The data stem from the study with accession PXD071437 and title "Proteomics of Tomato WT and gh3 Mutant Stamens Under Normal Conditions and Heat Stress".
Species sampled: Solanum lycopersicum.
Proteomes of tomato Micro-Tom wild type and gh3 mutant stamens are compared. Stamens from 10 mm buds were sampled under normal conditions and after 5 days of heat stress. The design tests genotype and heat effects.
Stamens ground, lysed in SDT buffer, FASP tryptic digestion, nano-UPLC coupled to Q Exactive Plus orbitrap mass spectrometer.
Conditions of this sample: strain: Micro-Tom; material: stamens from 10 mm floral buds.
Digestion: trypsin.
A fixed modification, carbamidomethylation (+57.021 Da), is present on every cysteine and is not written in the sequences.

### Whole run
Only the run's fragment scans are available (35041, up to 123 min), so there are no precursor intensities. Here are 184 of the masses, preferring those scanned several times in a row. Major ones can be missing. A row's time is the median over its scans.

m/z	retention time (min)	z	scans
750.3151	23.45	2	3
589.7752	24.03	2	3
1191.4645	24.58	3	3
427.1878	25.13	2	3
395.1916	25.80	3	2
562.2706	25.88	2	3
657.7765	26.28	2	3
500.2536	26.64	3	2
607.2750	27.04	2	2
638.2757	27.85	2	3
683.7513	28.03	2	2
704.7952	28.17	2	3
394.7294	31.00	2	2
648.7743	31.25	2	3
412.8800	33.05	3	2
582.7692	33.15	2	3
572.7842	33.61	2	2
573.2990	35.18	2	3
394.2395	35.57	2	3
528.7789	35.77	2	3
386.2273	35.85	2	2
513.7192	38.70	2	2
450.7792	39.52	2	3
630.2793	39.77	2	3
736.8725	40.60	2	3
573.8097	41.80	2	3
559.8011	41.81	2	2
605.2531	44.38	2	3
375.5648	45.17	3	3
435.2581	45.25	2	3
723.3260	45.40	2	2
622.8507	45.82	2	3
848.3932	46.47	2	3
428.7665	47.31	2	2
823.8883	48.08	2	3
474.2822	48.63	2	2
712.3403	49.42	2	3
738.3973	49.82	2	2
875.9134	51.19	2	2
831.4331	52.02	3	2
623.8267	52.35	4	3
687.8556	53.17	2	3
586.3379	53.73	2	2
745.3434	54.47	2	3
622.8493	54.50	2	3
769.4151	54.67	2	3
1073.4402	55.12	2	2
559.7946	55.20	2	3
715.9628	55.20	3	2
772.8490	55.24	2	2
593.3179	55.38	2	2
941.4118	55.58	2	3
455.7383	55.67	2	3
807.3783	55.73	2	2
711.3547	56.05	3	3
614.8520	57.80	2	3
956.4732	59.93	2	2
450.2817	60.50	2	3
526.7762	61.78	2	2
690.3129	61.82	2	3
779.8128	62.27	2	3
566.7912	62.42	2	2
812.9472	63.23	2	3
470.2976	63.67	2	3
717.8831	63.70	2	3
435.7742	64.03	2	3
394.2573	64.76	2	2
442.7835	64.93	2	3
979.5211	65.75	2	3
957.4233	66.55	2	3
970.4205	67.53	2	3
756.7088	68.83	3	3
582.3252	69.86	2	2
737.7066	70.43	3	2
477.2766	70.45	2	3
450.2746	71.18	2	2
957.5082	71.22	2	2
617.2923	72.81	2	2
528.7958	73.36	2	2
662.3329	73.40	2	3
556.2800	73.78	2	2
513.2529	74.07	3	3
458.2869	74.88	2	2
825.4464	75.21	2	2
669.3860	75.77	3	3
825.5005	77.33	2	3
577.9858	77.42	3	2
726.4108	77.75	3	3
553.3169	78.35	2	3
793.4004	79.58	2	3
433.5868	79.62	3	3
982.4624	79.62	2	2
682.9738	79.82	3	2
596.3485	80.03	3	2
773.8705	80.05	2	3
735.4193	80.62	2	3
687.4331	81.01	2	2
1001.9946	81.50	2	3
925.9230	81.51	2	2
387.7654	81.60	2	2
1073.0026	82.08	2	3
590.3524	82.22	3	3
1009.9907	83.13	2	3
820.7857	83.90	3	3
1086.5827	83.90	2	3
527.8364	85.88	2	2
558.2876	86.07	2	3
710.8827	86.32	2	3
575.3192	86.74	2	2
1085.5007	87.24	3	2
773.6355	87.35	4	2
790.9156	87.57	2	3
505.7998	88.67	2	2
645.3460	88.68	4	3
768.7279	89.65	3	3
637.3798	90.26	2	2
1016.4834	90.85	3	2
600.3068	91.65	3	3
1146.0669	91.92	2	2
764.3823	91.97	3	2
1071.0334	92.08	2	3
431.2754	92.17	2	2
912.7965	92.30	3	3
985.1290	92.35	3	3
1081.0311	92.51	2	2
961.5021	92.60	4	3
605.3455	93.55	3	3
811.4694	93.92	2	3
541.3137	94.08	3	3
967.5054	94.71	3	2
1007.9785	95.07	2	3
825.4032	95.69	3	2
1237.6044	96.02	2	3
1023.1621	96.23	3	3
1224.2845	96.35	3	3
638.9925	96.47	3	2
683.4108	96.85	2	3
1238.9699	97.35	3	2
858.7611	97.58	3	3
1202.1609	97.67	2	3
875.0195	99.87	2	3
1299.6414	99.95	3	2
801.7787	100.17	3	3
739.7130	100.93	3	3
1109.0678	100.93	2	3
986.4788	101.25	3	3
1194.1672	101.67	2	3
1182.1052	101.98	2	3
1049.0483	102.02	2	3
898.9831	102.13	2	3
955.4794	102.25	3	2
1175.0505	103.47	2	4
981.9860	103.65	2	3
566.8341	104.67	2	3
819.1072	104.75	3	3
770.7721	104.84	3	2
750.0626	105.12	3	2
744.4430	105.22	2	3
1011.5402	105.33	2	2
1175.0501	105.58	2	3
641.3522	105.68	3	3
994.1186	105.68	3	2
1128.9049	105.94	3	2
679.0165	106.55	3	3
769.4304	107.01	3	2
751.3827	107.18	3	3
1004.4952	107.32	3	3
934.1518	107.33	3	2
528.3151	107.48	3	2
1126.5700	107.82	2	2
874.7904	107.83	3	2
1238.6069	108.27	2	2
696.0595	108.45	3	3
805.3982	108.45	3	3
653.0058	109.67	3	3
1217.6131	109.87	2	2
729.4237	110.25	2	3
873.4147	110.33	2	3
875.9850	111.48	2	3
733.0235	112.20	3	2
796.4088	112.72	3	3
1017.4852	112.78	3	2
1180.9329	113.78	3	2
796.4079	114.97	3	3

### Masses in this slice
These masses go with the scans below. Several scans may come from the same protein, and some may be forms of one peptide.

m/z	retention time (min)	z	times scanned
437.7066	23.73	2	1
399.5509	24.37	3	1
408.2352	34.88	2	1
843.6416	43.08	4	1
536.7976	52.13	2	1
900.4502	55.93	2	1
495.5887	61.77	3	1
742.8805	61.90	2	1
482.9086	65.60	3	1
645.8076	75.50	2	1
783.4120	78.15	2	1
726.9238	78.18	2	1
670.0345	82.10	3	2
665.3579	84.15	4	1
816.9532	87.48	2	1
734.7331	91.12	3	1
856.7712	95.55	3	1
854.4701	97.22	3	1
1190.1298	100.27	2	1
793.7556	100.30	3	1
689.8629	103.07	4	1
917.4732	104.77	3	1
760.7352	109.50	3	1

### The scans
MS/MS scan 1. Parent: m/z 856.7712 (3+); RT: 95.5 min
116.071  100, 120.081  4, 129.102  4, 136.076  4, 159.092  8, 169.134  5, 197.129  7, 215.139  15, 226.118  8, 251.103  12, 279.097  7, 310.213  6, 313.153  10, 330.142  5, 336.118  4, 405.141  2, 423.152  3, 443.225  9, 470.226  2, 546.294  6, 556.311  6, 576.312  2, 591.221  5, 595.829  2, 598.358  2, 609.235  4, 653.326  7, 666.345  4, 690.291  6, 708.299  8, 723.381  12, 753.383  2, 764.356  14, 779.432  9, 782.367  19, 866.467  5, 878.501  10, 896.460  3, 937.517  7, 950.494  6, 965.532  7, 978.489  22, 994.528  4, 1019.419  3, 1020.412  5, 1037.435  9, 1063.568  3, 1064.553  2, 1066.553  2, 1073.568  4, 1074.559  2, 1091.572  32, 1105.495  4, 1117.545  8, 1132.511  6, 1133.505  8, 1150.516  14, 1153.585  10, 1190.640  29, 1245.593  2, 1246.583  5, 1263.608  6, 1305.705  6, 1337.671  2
Rank 1: no reliable match

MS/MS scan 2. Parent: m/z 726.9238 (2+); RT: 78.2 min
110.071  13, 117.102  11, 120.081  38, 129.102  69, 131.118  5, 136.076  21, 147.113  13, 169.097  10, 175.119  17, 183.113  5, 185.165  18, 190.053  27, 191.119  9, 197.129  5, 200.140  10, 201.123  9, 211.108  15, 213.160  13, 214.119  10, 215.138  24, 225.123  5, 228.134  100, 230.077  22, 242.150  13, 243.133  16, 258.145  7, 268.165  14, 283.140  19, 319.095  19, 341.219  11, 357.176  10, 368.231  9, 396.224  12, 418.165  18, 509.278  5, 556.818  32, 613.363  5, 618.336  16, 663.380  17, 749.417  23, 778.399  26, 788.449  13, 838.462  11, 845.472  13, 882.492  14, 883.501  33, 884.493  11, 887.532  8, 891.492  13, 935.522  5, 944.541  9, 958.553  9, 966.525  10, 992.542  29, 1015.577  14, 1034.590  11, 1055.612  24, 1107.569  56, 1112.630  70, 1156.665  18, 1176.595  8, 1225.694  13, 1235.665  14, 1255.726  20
Rank 1: VQLPGLSQELLQK [99%]
Peak annotations: 147.113 is y1 | 845.472 is y7 | 958.553 is y8 | 1015.577 is y9 | 1112.630 is y10 | 556.818 is y10++ | 613.363 is y11++ | 228.134 is b2 | 341.219 is b3 | 129.102 is y1-H2O | 258.145 is y2-NH3 | 211.108 is b2-NH3 | 200.140 is a2 | 268.165 is int LPG | 396.224 is int QLPG
Probable co-eluting peptide: AFKDTIDLFVER, 2+, precursor 727.39. Ions: 175.119 is y1 | 663.380 is y5 | 891.492 is y7 | 992.542 is y8 | 1107.569 is y9 | 1235.665 is y10

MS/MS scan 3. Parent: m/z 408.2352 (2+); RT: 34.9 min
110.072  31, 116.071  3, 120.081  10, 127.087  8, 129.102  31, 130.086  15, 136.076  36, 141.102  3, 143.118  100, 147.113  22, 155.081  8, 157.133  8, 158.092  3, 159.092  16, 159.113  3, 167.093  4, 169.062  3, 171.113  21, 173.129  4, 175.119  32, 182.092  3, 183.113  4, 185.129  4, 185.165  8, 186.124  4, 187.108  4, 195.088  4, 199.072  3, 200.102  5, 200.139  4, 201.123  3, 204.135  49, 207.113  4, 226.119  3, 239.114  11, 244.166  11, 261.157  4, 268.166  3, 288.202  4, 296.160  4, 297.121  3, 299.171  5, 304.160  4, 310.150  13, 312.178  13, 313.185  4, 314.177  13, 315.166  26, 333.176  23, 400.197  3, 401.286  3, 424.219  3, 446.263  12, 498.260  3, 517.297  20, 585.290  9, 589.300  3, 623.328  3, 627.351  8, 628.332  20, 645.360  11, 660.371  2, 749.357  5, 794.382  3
Rank 1: GLQAIEGK [99%]
Peak annotations: 147.113 is y1 | 204.135 is y2 | 333.176 is y3 | 446.263 is y4 | 517.297 is y5 | 645.360 is y6 | 171.113 is b2 | 299.171 is b3 | 129.102 is y1-H2O | 130.086 is y1-NH3 | 186.124 is y2-H2O | 187.108 is y2-NH3 | 315.166 is y3-H2O | 627.351 is y6-H2O | 628.332 is y6-NH3 | 314.177 is y6-H2O++ | 143.118 is a2 | 157.133 is int AI-CO | 185.129 is int AI | 200.102 is int QA | 313.185 is int LQA

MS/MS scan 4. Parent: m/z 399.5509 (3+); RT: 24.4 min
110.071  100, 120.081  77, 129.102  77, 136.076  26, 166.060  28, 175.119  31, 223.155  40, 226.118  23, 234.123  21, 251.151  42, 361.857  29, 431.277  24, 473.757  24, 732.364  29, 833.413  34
Rank 1: IHITDADKQR [99%]
Peak annotations: 175.119 is y1 | 431.277 is y3 | 732.364 is y6 | 833.413 is y7 | 473.757 is y8++ | 361.857 is y9+++ | 251.151 is b2 | 223.155 is a2 | 110.071 is H immonium

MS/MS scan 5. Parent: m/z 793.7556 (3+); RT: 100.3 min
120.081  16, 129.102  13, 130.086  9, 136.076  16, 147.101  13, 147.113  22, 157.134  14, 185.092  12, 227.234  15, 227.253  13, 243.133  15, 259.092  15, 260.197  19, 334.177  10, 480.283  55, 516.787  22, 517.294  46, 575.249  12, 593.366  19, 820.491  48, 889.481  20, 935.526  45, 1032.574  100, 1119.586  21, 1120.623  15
Rank 1: IGNGYSLIAIEESPDGGLIGYLK [90%]
Peak annotations: 147.113 is y1 | 260.197 is y2 | 480.283 is y4 | 593.366 is y5 | 820.491 is y8 | 935.526 is y9 | 1032.574 is y10 | 516.787 is y10++ | 889.481 is b9 | 129.102 is y1-H2O | 130.086 is y1-NH3 | 575.249 is b6-NH3 | 185.092 is int SP | 243.133 is int IE | 259.092 is int EE | 334.177 is int IGY | 136.076 is Y immonium

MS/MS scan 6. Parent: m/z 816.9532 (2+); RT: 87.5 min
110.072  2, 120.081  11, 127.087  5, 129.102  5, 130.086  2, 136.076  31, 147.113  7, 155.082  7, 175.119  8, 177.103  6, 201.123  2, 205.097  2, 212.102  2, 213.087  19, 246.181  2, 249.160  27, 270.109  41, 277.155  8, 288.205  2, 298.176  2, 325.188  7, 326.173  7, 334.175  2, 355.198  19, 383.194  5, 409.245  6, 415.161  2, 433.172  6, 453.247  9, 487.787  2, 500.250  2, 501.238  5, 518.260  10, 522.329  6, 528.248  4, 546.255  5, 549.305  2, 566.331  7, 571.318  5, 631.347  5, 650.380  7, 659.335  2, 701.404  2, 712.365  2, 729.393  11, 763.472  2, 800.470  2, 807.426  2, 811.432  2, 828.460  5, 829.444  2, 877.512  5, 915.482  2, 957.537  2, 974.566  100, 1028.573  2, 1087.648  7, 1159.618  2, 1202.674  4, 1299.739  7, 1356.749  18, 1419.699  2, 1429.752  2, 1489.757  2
Rank 1: IYGPDIPNLQLYVK [99%]
Peak annotations: 147.113 is y1 | 246.181 is y2 | 409.245 is y3 | 522.329 is y4 | 650.380 is y5 | 763.472 is y6 | 877.512 is y7 | 974.566 is y8 | 487.787 is y8++ | 1087.648 is y9 | 1202.674 is y10 | 1299.739 is y11 | 1356.749 is y12 | 277.155 is b2 | 334.175 is b3 | 546.255 is b5 | 659.335 is b6 | 129.102 is y1-H2O | 130.086 is y1-NH3 | 957.537 is y8-NH3 | 528.248 is b5-H2O | 249.160 is a2 | 518.260 is a5 | 631.347 is a6 | 127.087 is int GP-CO | 155.082 is int GP | 212.102 is int PN | 213.087 is int PD | 270.109 is int GPD | 325.188 is int IPN | 326.173 is int PDI | 383.194 is int GPDI | 433.172 is int YGPD | 453.247 is int PNLQ | 566.331 is int PNLQL | 729.393 is int PNLQLY | 136.076 is Y immonium

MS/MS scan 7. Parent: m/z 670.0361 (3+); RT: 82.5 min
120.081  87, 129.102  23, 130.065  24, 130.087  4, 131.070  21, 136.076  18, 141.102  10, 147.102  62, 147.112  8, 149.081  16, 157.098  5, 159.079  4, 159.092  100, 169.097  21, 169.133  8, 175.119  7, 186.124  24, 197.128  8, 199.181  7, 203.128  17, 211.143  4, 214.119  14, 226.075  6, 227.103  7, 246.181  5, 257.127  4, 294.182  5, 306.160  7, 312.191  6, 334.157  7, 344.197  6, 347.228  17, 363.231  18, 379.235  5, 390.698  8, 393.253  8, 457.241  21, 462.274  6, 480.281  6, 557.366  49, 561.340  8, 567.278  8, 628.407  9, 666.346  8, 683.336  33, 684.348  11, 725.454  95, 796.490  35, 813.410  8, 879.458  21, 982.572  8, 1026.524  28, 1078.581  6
Rank 1: NVKDPEPVFWAPAPLTVK [99%]
Peak annotations: 147.112 is y1 | 246.181 is y2 | 347.228 is y3 | 557.366 is y5 | 628.407 is y6 | 725.454 is y7 | 363.231 is y7++ | 796.490 is y8 | 982.572 is y9 | 214.119 is b2 | 457.241 is b4 | 683.336 is b6 | 390.698 is b7++ | 879.458 is b8 | 1026.524 is b9 | 129.102 is y1-H2O | 130.087 is y1-NH3 | 186.124 is a2 | 141.102 is int AP-CO | 169.097 is int AP | 169.133 is int PV-CO | 197.128 is int PV | 211.143 is int PL | 227.103 is int PE | 294.182 is int PLT-H2O | 306.160 is int FW-CO | 312.191 is int PLT | 334.157 is int FW | 344.197 is int PVF | 379.235 is int PAPL | 480.281 is int PAPLT | 120.081 is F immonium | 159.092 is W immonium

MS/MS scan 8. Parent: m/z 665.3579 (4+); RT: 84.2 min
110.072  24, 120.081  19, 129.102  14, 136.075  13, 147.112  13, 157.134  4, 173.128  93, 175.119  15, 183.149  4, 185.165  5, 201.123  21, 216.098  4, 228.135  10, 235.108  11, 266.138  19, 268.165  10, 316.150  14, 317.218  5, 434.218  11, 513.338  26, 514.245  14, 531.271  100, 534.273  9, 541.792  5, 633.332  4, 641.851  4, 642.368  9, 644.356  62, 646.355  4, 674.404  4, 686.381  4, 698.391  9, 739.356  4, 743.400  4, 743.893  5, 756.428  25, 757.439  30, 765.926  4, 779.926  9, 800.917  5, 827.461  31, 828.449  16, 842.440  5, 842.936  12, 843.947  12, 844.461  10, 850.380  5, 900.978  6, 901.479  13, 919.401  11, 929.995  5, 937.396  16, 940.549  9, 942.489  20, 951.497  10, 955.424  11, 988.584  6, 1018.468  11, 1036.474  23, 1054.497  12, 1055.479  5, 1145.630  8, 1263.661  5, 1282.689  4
Rank 1: SLDAPLHVVNVHLYQNTILPMQR [99%]
Peak annotations: 175.119 is y1 | 434.218 is y3 | 531.271 is y4 | 266.138 is y4++ | 644.356 is y5 | 757.439 is y6 | 1263.661 is y10 | 201.123 is b2 | 316.150 is b3 | 1145.630 is b11 | 1282.689 is b12 | 641.851 is b12++ | 698.391 is b13++ | 779.926 is b14++ | 843.947 is b15++ | 900.978 is b16++ | 951.497 is b17++ | 514.245 is y4-NH3 | 541.792 is y9-H2O++ | 633.332 is b12-NH3++ | 942.489 is b17-H2O++ | 173.128 is a2 | 216.098 is int NT | 110.072 is H immonium | 136.075 is Y immonium

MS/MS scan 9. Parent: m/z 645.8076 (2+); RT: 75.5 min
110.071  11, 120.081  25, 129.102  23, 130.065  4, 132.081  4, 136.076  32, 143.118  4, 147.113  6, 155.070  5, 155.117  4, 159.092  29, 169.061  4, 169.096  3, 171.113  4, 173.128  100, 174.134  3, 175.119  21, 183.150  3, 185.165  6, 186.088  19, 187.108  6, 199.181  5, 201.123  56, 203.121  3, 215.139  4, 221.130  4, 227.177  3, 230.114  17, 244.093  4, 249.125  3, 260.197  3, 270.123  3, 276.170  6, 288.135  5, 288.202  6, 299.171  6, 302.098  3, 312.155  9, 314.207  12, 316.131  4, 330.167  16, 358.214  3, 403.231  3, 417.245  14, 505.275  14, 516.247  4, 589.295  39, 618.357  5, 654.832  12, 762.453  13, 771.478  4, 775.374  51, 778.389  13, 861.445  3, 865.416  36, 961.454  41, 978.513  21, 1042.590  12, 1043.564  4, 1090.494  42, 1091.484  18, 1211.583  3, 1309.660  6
Rank 1: TVEWWGDEIR [99%]
Peak annotations: 175.119 is y1 | 288.202 is y2 | 417.245 is y3 | 589.295 is y5 | 775.374 is y6 | 961.454 is y7 | 1090.494 is y8 | 201.123 is b2 | 330.167 is b3 | 516.247 is b4 | 312.155 is b3-H2O | 173.128 is a2 | 288.135 is int EW-CO | 302.098 is int GDE | 316.131 is int EW | 159.092 is W immonium | 174.134 is a2 iso1

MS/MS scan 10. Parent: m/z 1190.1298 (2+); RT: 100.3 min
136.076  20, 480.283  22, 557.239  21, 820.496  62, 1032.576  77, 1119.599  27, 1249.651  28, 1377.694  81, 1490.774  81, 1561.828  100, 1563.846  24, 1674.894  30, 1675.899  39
Same neutral mass as scan 5, in a different charge state and at about the same time. Shared peaks include scan 5's y4, y8 and y10.
Rank 1: IGNGYSLIAIEESPDGGLIGYLK [90%]
Peak annotations: 480.283 is y4 | 820.496 is y8 | 1032.576 is y10 | 1119.599 is y11 | 1377.694 is y13 | 1490.774 is y14 | 1561.828 is y15 | 1674.894 is y16 | 136.076 is Y immonium | 1675.899 is y16 iso1

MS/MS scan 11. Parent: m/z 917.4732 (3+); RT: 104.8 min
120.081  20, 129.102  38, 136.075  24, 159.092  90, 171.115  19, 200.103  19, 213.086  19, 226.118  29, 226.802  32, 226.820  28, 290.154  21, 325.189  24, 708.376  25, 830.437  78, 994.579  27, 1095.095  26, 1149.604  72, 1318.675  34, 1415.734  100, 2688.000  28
Rank 1: YEGKPYLAQVWPGAVNFPDFLNPK [60%]
Peak annotations: 830.437 is y7 | 1318.675 is y12 | 1415.734 is y13 | 708.376 is y13++ | 1149.604 is b10 | 129.102 is y1-H2O | 171.115 is int AV | 200.103 is int AQ | 213.086 is int PD | 226.118 is int PGA | 325.189 is int LNP | 120.081 is F immonium | 136.075 is Y immonium | 159.092 is W immonium

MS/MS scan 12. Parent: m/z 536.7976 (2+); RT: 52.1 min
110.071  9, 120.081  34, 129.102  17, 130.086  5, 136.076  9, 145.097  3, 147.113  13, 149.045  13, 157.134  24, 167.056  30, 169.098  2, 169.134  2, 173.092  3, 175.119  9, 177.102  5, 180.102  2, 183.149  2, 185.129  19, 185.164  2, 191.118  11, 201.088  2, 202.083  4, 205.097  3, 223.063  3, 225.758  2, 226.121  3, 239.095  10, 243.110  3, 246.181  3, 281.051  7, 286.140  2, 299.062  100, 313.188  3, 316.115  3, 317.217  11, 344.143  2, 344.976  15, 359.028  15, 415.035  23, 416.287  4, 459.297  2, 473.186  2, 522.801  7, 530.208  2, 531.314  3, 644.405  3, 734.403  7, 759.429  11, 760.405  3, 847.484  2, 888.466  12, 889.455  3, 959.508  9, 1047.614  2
Rank 1: LAEDIDVAVK [99%]
Peak annotations: 147.113 is y1 | 246.181 is y2 | 317.217 is y3 | 416.287 is y4 | 531.314 is y5 | 644.405 is y6 | 759.429 is y7 | 888.466 is y8 | 959.508 is y9 | 185.129 is b2 | 129.102 is y1-H2O | 130.086 is y1-NH3 | 157.134 is a2 | 286.140 is int DVA | 316.115 is int AED | 344.143 is int DID | 473.186 is int EDID

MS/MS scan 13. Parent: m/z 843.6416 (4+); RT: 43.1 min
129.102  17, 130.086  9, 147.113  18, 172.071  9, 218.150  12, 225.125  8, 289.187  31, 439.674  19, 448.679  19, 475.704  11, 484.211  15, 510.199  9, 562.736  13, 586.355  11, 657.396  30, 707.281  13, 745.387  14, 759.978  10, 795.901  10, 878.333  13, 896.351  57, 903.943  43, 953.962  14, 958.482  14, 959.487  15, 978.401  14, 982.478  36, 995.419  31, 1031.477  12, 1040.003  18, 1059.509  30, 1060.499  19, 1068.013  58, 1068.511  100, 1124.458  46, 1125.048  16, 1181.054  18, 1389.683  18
Rank 1: EQHDQSNGVELGNGTSETVSSEKGEDAPTVAAK [90%]
Peak annotations: 147.113 is y1 | 218.150 is y2 | 289.187 is y3 | 586.355 is y6 | 657.396 is y7 | 958.482 is y10 | 1389.683 is y14 | 953.962 is y19++ | 982.478 is y20++ | 1068.013 is y22++ | 510.199 is b4 | 896.351 is b8 | 448.679 is b8++ | 995.419 is b9 | 1124.458 is b10 | 562.736 is b10++ | 129.102 is y1-H2O | 130.086 is y1-NH3 | 1059.509 is y22-NH3++ | 707.281 is b6-H2O | 878.333 is b8-H2O | 439.674 is b8-H2O++ | 978.401 is b9-NH3 | 172.071 is int NG | 959.487 is y10 iso1 | 1068.511 is y22++ iso1

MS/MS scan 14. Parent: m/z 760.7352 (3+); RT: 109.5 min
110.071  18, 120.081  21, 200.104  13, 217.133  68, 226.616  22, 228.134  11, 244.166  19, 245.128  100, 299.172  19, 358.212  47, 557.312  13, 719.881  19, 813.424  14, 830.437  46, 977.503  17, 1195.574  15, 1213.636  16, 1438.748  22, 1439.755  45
Rank 1: PFLAQVWPGAVHFPDFLNPK [90%]
Peak annotations: 244.166 is y2 | 830.437 is y7 | 977.503 is y8 | 1213.636 is y10 | 1438.748 is y13 | 719.881 is y13++ | 245.128 is b2 | 358.212 is b3 | 557.312 is b5 | 813.424 is y7-NH3 | 217.133 is a2 | 200.104 is int AQ | 228.134 is int QV | 299.172 is int AQV | 110.071 is H immonium | 120.081 is F immonium

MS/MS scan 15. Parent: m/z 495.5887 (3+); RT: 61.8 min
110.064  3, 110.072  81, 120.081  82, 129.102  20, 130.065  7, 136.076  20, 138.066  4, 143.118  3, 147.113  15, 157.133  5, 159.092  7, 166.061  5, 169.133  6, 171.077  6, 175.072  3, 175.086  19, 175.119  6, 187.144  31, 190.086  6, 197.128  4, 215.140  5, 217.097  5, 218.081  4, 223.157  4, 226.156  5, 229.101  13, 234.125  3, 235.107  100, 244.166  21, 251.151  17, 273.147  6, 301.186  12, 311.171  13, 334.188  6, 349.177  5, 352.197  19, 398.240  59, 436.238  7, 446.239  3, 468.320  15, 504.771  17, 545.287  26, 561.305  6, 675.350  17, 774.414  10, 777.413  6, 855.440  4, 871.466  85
Rank 1: DFTLHPVNYPGPK [99%]
Peak annotations: 147.113 is y1 | 244.166 is y2 | 301.186 is y3 | 398.240 is y4 | 561.305 is y5 | 675.350 is y6 | 774.414 is y7 | 871.466 is y8 | 436.238 is y8++ | 504.771 is y9++ | 129.102 is y1-H2O | 226.156 is y2-H2O | 235.107 is a2 | 169.133 is int PV-CO | 187.144 is int TL-CO | 197.128 is int PV | 215.140 is int TL | 223.157 is int LH-CO | 251.151 is int LH | 311.171 is int PVN | 334.188 is int HPV | 352.197 is int TLH | 110.072 is H immonium | 120.081 is F immonium | 136.076 is Y immonium

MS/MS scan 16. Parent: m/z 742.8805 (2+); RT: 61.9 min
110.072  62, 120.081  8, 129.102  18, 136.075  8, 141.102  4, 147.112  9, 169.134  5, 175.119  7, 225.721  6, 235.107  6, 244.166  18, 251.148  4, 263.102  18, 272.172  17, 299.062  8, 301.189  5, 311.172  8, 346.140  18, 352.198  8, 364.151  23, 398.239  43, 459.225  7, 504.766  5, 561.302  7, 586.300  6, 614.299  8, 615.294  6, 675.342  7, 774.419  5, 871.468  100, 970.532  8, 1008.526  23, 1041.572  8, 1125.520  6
Same neutral mass as scan 15, in a different charge state and at about the same time. Recurring here: that scan's y2, y3, y4, y5, y6, y7, y8 and y9++.
Rank 1: DFTLHPVNYPGPK [99%]
Peak annotations: 147.112 is y1 | 244.166 is y2 | 301.189 is y3 | 398.239 is y4 | 561.302 is y5 | 675.342 is y6 | 774.419 is y7 | 871.468 is y8 | 1008.526 is y9 | 504.766 is y9++ | 263.102 is b2 | 364.151 is b3 | 614.299 is b5 | 129.102 is y1-H2O | 346.140 is b3-H2O | 459.225 is b4-H2O | 235.107 is a2 | 586.300 is a5 | 251.148 is int LH | 311.172 is int PVN | 352.198 is int TLH | 110.072 is H immonium | 120.081 is F immonium | 136.075 is Y immonium

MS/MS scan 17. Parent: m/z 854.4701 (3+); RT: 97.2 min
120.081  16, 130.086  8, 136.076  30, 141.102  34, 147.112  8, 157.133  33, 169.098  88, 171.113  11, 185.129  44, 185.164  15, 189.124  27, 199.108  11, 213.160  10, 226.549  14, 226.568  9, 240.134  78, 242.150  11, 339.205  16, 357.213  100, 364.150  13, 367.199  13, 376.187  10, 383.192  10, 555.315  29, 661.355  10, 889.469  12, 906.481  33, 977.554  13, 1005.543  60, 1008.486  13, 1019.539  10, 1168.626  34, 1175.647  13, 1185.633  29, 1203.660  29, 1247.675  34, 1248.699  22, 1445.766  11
Rank 1: AILSEFVEIPAENRVPAAVPTPAAV [90%]
Peak annotations: 189.124 is y2 | 357.213 is y4 | 555.315 is y6 | 185.129 is b2 | 661.355 is b6 | 889.469 is b8 | 171.113 is y2-H2O | 242.150 is y3-H2O | 339.205 is y4-H2O | 1445.766 is y15-NH3 | 157.133 is a2 | 240.134 is int PAA | 364.150 is int SEF | 367.199 is int PTPA | 376.187 is int EFV | 120.081 is F immonium

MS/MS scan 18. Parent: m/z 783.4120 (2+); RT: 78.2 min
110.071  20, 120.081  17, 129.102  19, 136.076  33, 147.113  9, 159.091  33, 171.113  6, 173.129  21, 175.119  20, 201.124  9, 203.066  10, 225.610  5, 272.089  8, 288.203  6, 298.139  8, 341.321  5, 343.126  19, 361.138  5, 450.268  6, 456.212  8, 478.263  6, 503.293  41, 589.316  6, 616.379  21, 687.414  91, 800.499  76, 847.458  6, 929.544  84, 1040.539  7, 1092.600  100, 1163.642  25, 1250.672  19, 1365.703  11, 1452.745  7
Rank 1: LSDSAYEIALSQIR [99%]
Peak annotations: 175.119 is y1 | 288.203 is y2 | 503.293 is y4 | 616.379 is y5 | 687.414 is y6 | 800.499 is y7 | 929.544 is y8 | 1092.600 is y9 | 1163.642 is y10 | 1250.672 is y11 | 1365.703 is y12 | 1452.745 is y13 | 201.124 is b2 | 298.139 is b3-H2O | 456.212 is b5-H2O | 173.129 is a2 | 203.066 is int SD | 361.138 is int SDSA | 136.076 is Y immonium

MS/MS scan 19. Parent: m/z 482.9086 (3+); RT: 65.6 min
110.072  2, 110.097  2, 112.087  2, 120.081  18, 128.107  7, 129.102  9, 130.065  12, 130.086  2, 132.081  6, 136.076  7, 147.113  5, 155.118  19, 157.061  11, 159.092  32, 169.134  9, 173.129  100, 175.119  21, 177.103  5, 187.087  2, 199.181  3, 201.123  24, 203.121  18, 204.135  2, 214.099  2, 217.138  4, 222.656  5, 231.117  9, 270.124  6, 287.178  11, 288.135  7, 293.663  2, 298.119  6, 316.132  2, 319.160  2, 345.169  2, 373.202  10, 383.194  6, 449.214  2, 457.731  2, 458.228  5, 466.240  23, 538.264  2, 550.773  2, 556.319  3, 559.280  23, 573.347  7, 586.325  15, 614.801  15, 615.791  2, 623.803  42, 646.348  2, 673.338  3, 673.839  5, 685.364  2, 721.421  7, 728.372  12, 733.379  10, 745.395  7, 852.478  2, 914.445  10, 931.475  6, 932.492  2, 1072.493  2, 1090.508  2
Against scan 9, this peptide measures about 156.10 Da heavier. Shared peaks include that scan's b2 and y1. Moved by the same mass: that scan's y3 to 573.347 (y4 here), y5 to 745.395 (y6 here), y6 to 931.475 (y7 here).
Rank 1: TVEWWGDEIRR [99%]
Peak annotations: 175.119 is y1 | 222.656 is y3++ | 573.347 is y4 | 287.178 is y4++ | 745.395 is y6 | 373.202 is y6++ | 931.475 is y7 | 466.240 is y7++ | 559.280 is y8++ | 623.803 is y9++ | 673.338 is y10++ | 201.123 is b2 | 556.319 is y4-NH3 | 728.372 is y6-NH3 | 914.445 is y7-NH3 | 457.731 is y7-NH3++ | 550.773 is y8-NH3++ | 614.801 is y9-H2O++ | 173.129 is a2 | 112.087 is R-NH3 immonium | 159.092 is W immonium

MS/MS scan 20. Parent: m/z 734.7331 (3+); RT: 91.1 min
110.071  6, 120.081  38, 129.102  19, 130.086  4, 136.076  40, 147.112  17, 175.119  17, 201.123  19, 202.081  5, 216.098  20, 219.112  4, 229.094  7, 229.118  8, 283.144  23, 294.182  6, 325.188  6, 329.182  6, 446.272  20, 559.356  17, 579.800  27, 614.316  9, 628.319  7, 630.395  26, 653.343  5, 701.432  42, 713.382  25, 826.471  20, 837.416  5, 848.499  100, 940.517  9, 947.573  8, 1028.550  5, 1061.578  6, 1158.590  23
Rank 1: KDEQLVISNNNVFAALGTLR [99%]
Peak annotations: 175.119 is y1 | 446.272 is y4 | 559.356 is y5 | 630.395 is y6 | 701.432 is y7 | 848.499 is y8 | 947.573 is y9 | 614.316 is b5 | 713.382 is b6 | 826.471 is b7 | 628.319 is b11++ | 1028.550 is y19-H2O++ | 201.123 is int IS | 202.081 is int SN | 219.112 is int FA | 229.094 is int NN | 120.081 is F immonium

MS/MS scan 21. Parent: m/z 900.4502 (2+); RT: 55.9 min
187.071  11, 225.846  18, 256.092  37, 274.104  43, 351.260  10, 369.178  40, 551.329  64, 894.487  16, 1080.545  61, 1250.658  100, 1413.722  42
Rank 1: DASLYGLGENTQPHGIK [90%]
Peak annotations: 551.329 is y5 | 894.487 is y8 | 1080.545 is y10 | 1250.658 is y12 | 1413.722 is y13 | 187.071 is b2 | 274.104 is b3 | 256.092 is b3-H2O | 369.178 is b4-H2O

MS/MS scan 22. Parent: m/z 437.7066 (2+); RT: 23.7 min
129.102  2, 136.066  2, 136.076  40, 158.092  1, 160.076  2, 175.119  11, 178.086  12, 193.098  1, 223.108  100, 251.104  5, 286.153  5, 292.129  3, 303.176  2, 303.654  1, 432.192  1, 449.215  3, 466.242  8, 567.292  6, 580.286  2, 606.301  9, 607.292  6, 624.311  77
Rank 1: SYGTYQR [99%]
Peak annotations: 175.119 is y1 | 303.176 is y2 | 466.242 is y3 | 567.292 is y4 | 624.311 is y5 | 251.104 is b2 | 158.092 is y1-NH3 | 286.153 is y2-NH3 | 449.215 is y3-NH3 | 606.301 is y5-H2O | 303.654 is y5-H2O++ | 223.108 is a2 | 292.129 is int YQ | 136.076 is Y immonium

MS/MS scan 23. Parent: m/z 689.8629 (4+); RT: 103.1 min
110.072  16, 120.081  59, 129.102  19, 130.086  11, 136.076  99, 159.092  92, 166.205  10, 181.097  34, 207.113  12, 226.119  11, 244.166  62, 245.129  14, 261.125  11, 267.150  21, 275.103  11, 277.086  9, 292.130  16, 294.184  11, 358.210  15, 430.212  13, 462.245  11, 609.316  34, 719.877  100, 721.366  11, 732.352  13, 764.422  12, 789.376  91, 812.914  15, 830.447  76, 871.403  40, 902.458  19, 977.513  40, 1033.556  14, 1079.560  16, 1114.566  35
Relative to scan 14, this peptide measures about 476.24 Da heavier. Recurring here: that scan's y2, y7, y8 and y13++. Moved by the same mass: scan 14's b2 to 721.366 (b6 here), b5 to 1033.556 (b9 here).
Rank 1: YQGKPFLAQVWPGAVHFPDFLNPK [90%]
Peak annotations: 244.166 is y2 | 358.210 is y3 | 830.447 is y7 | 977.513 is y8 | 1114.566 is y9 | 719.877 is y13++ | 812.914 is y14++ | 292.130 is b2 | 721.366 is b6 | 1033.556 is b9 | 129.102 is y1-H2O | 130.086 is y1-NH3 | 275.103 is b2-NH3 | 226.119 is int PGA | 245.129 is int PF | 462.245 is int PGAVH | 609.316 is int PGAVHF | 110.072 is H immonium | 120.081 is F immonium | 136.076 is Y immonium | 159.092 is W immonium

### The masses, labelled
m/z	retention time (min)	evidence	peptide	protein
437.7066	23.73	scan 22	SYGTYQR	Alpha-glucosidase (A0A3Q7GFG8)
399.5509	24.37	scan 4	IHITDADKQR	Alpha-glucosidase (A0A3Q7GFG8)
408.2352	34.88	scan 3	GLQAIEGK	Alpha-glucosidase (A0A3Q7GFG8)
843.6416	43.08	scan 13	EQHDQSNGVELGNGTSETVSSEKGEDAPTVAAK	Uncharacterized protein (A0A3Q7GJN6)
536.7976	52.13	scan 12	LAEDIDVAVK	ATP-dependent zinc metalloprotease FTSH, chloroplastic (A0A3Q7HG48)
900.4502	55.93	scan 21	DASLYGLGENTQPHGIK	Alpha-glucosidase (A0A3Q7GFG8)
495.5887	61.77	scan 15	DFTLHPVNYPGPK	Alpha-glucosidase (A0A3Q7GFG8)
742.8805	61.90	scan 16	DFTLHPVNYPGPK	Alpha-glucosidase (A0A3Q7GFG8)
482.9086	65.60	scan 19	TVEWWGDEIRR	Alpha-glucosidase (A0A3Q7GFG8)
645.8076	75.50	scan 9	TVEWWGDEIR	Alpha-glucosidase (A0A3Q7GFG8)
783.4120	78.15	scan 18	LSDSAYEIALSQIR	ATP-dependent zinc metalloprotease FTSH, chloroplastic (A0A3Q7HG48)
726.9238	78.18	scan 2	VQLPGLSQELLQK	ATP-dependent zinc metalloprotease FTSH, chloroplastic (A0A3Q7HG48)
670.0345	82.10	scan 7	NVKDPEPVFWAPAPLTVK	Uncharacterized protein (A0A3Q7GJN6)
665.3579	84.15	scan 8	SLDAPLHVVNVHLYQNTILPMQR	Alpha-glucosidase (A0A3Q7GFG8)
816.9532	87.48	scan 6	IYGPDIPNLQLYVK	Alpha-glucosidase (A0A3Q7GFG8)
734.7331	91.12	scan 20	KDEQLVISNNNVFAALGTLR	Uncharacterized protein (A0A3Q7GJN6)
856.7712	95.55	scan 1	unknown	-
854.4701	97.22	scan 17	AILSEFVEIPAENRVPAAVPTPAAV	ATP-dependent zinc metalloprotease FTSH, chloroplastic (A0A3Q7HG48)
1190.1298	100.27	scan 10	IGNGYSLIAIEESPDGGLIGYLK	Alpha-glucosidase (A0A3Q7GFG8)
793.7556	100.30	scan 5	IGNGYSLIAIEESPDGGLIGYLK	Alpha-glucosidase (A0A3Q7GFG8)
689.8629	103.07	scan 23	YQGKPFLAQVWPGAVHFPDFLNPK	Alpha-glucosidase (A0A3Q7GFG8)
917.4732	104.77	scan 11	YEGKPYLAQVWPGAVNFPDFLNPK (uncertain)	a variant or close relative of Alpha-glucosidase (A0A3Q7GFG8), if the peptide is right
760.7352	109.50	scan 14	PFLAQVWPGAVHFPDFLNPK	Alpha-glucosidase (A0A3Q7GFG8)

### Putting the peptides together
- Scans 2, 12, 17 and 18: 4 peptides of ATP-dependent zinc metalloprotease FTSH, chloroplastic (A0A3Q7HG48). These scans cover residues 450-462, 929-938, 940-953 and 979-1003 of its 1003 residues.
- Scans 3, 4, 5, 6, 8, 9, 10, 14, 15, 16, 19, 21, 22 and 23: 12 peptides of Alpha-glucosidase (LOC101256971, A0A3Q7GFG8). These scans cover residues 31-53, 60-73, 82-91, 184-200, 347-359, 387-393, 403-437, 543-550 and 749-771 of its 928 residues. Scan 11 may belong here too.
- Scans 7, 13 and 20: 3 peptides of Uncharacterized protein (LOC101243891, A0A3Q7GJN6). These scans cover residues 8-27, 45-62 and 231-263 of its 316 residues.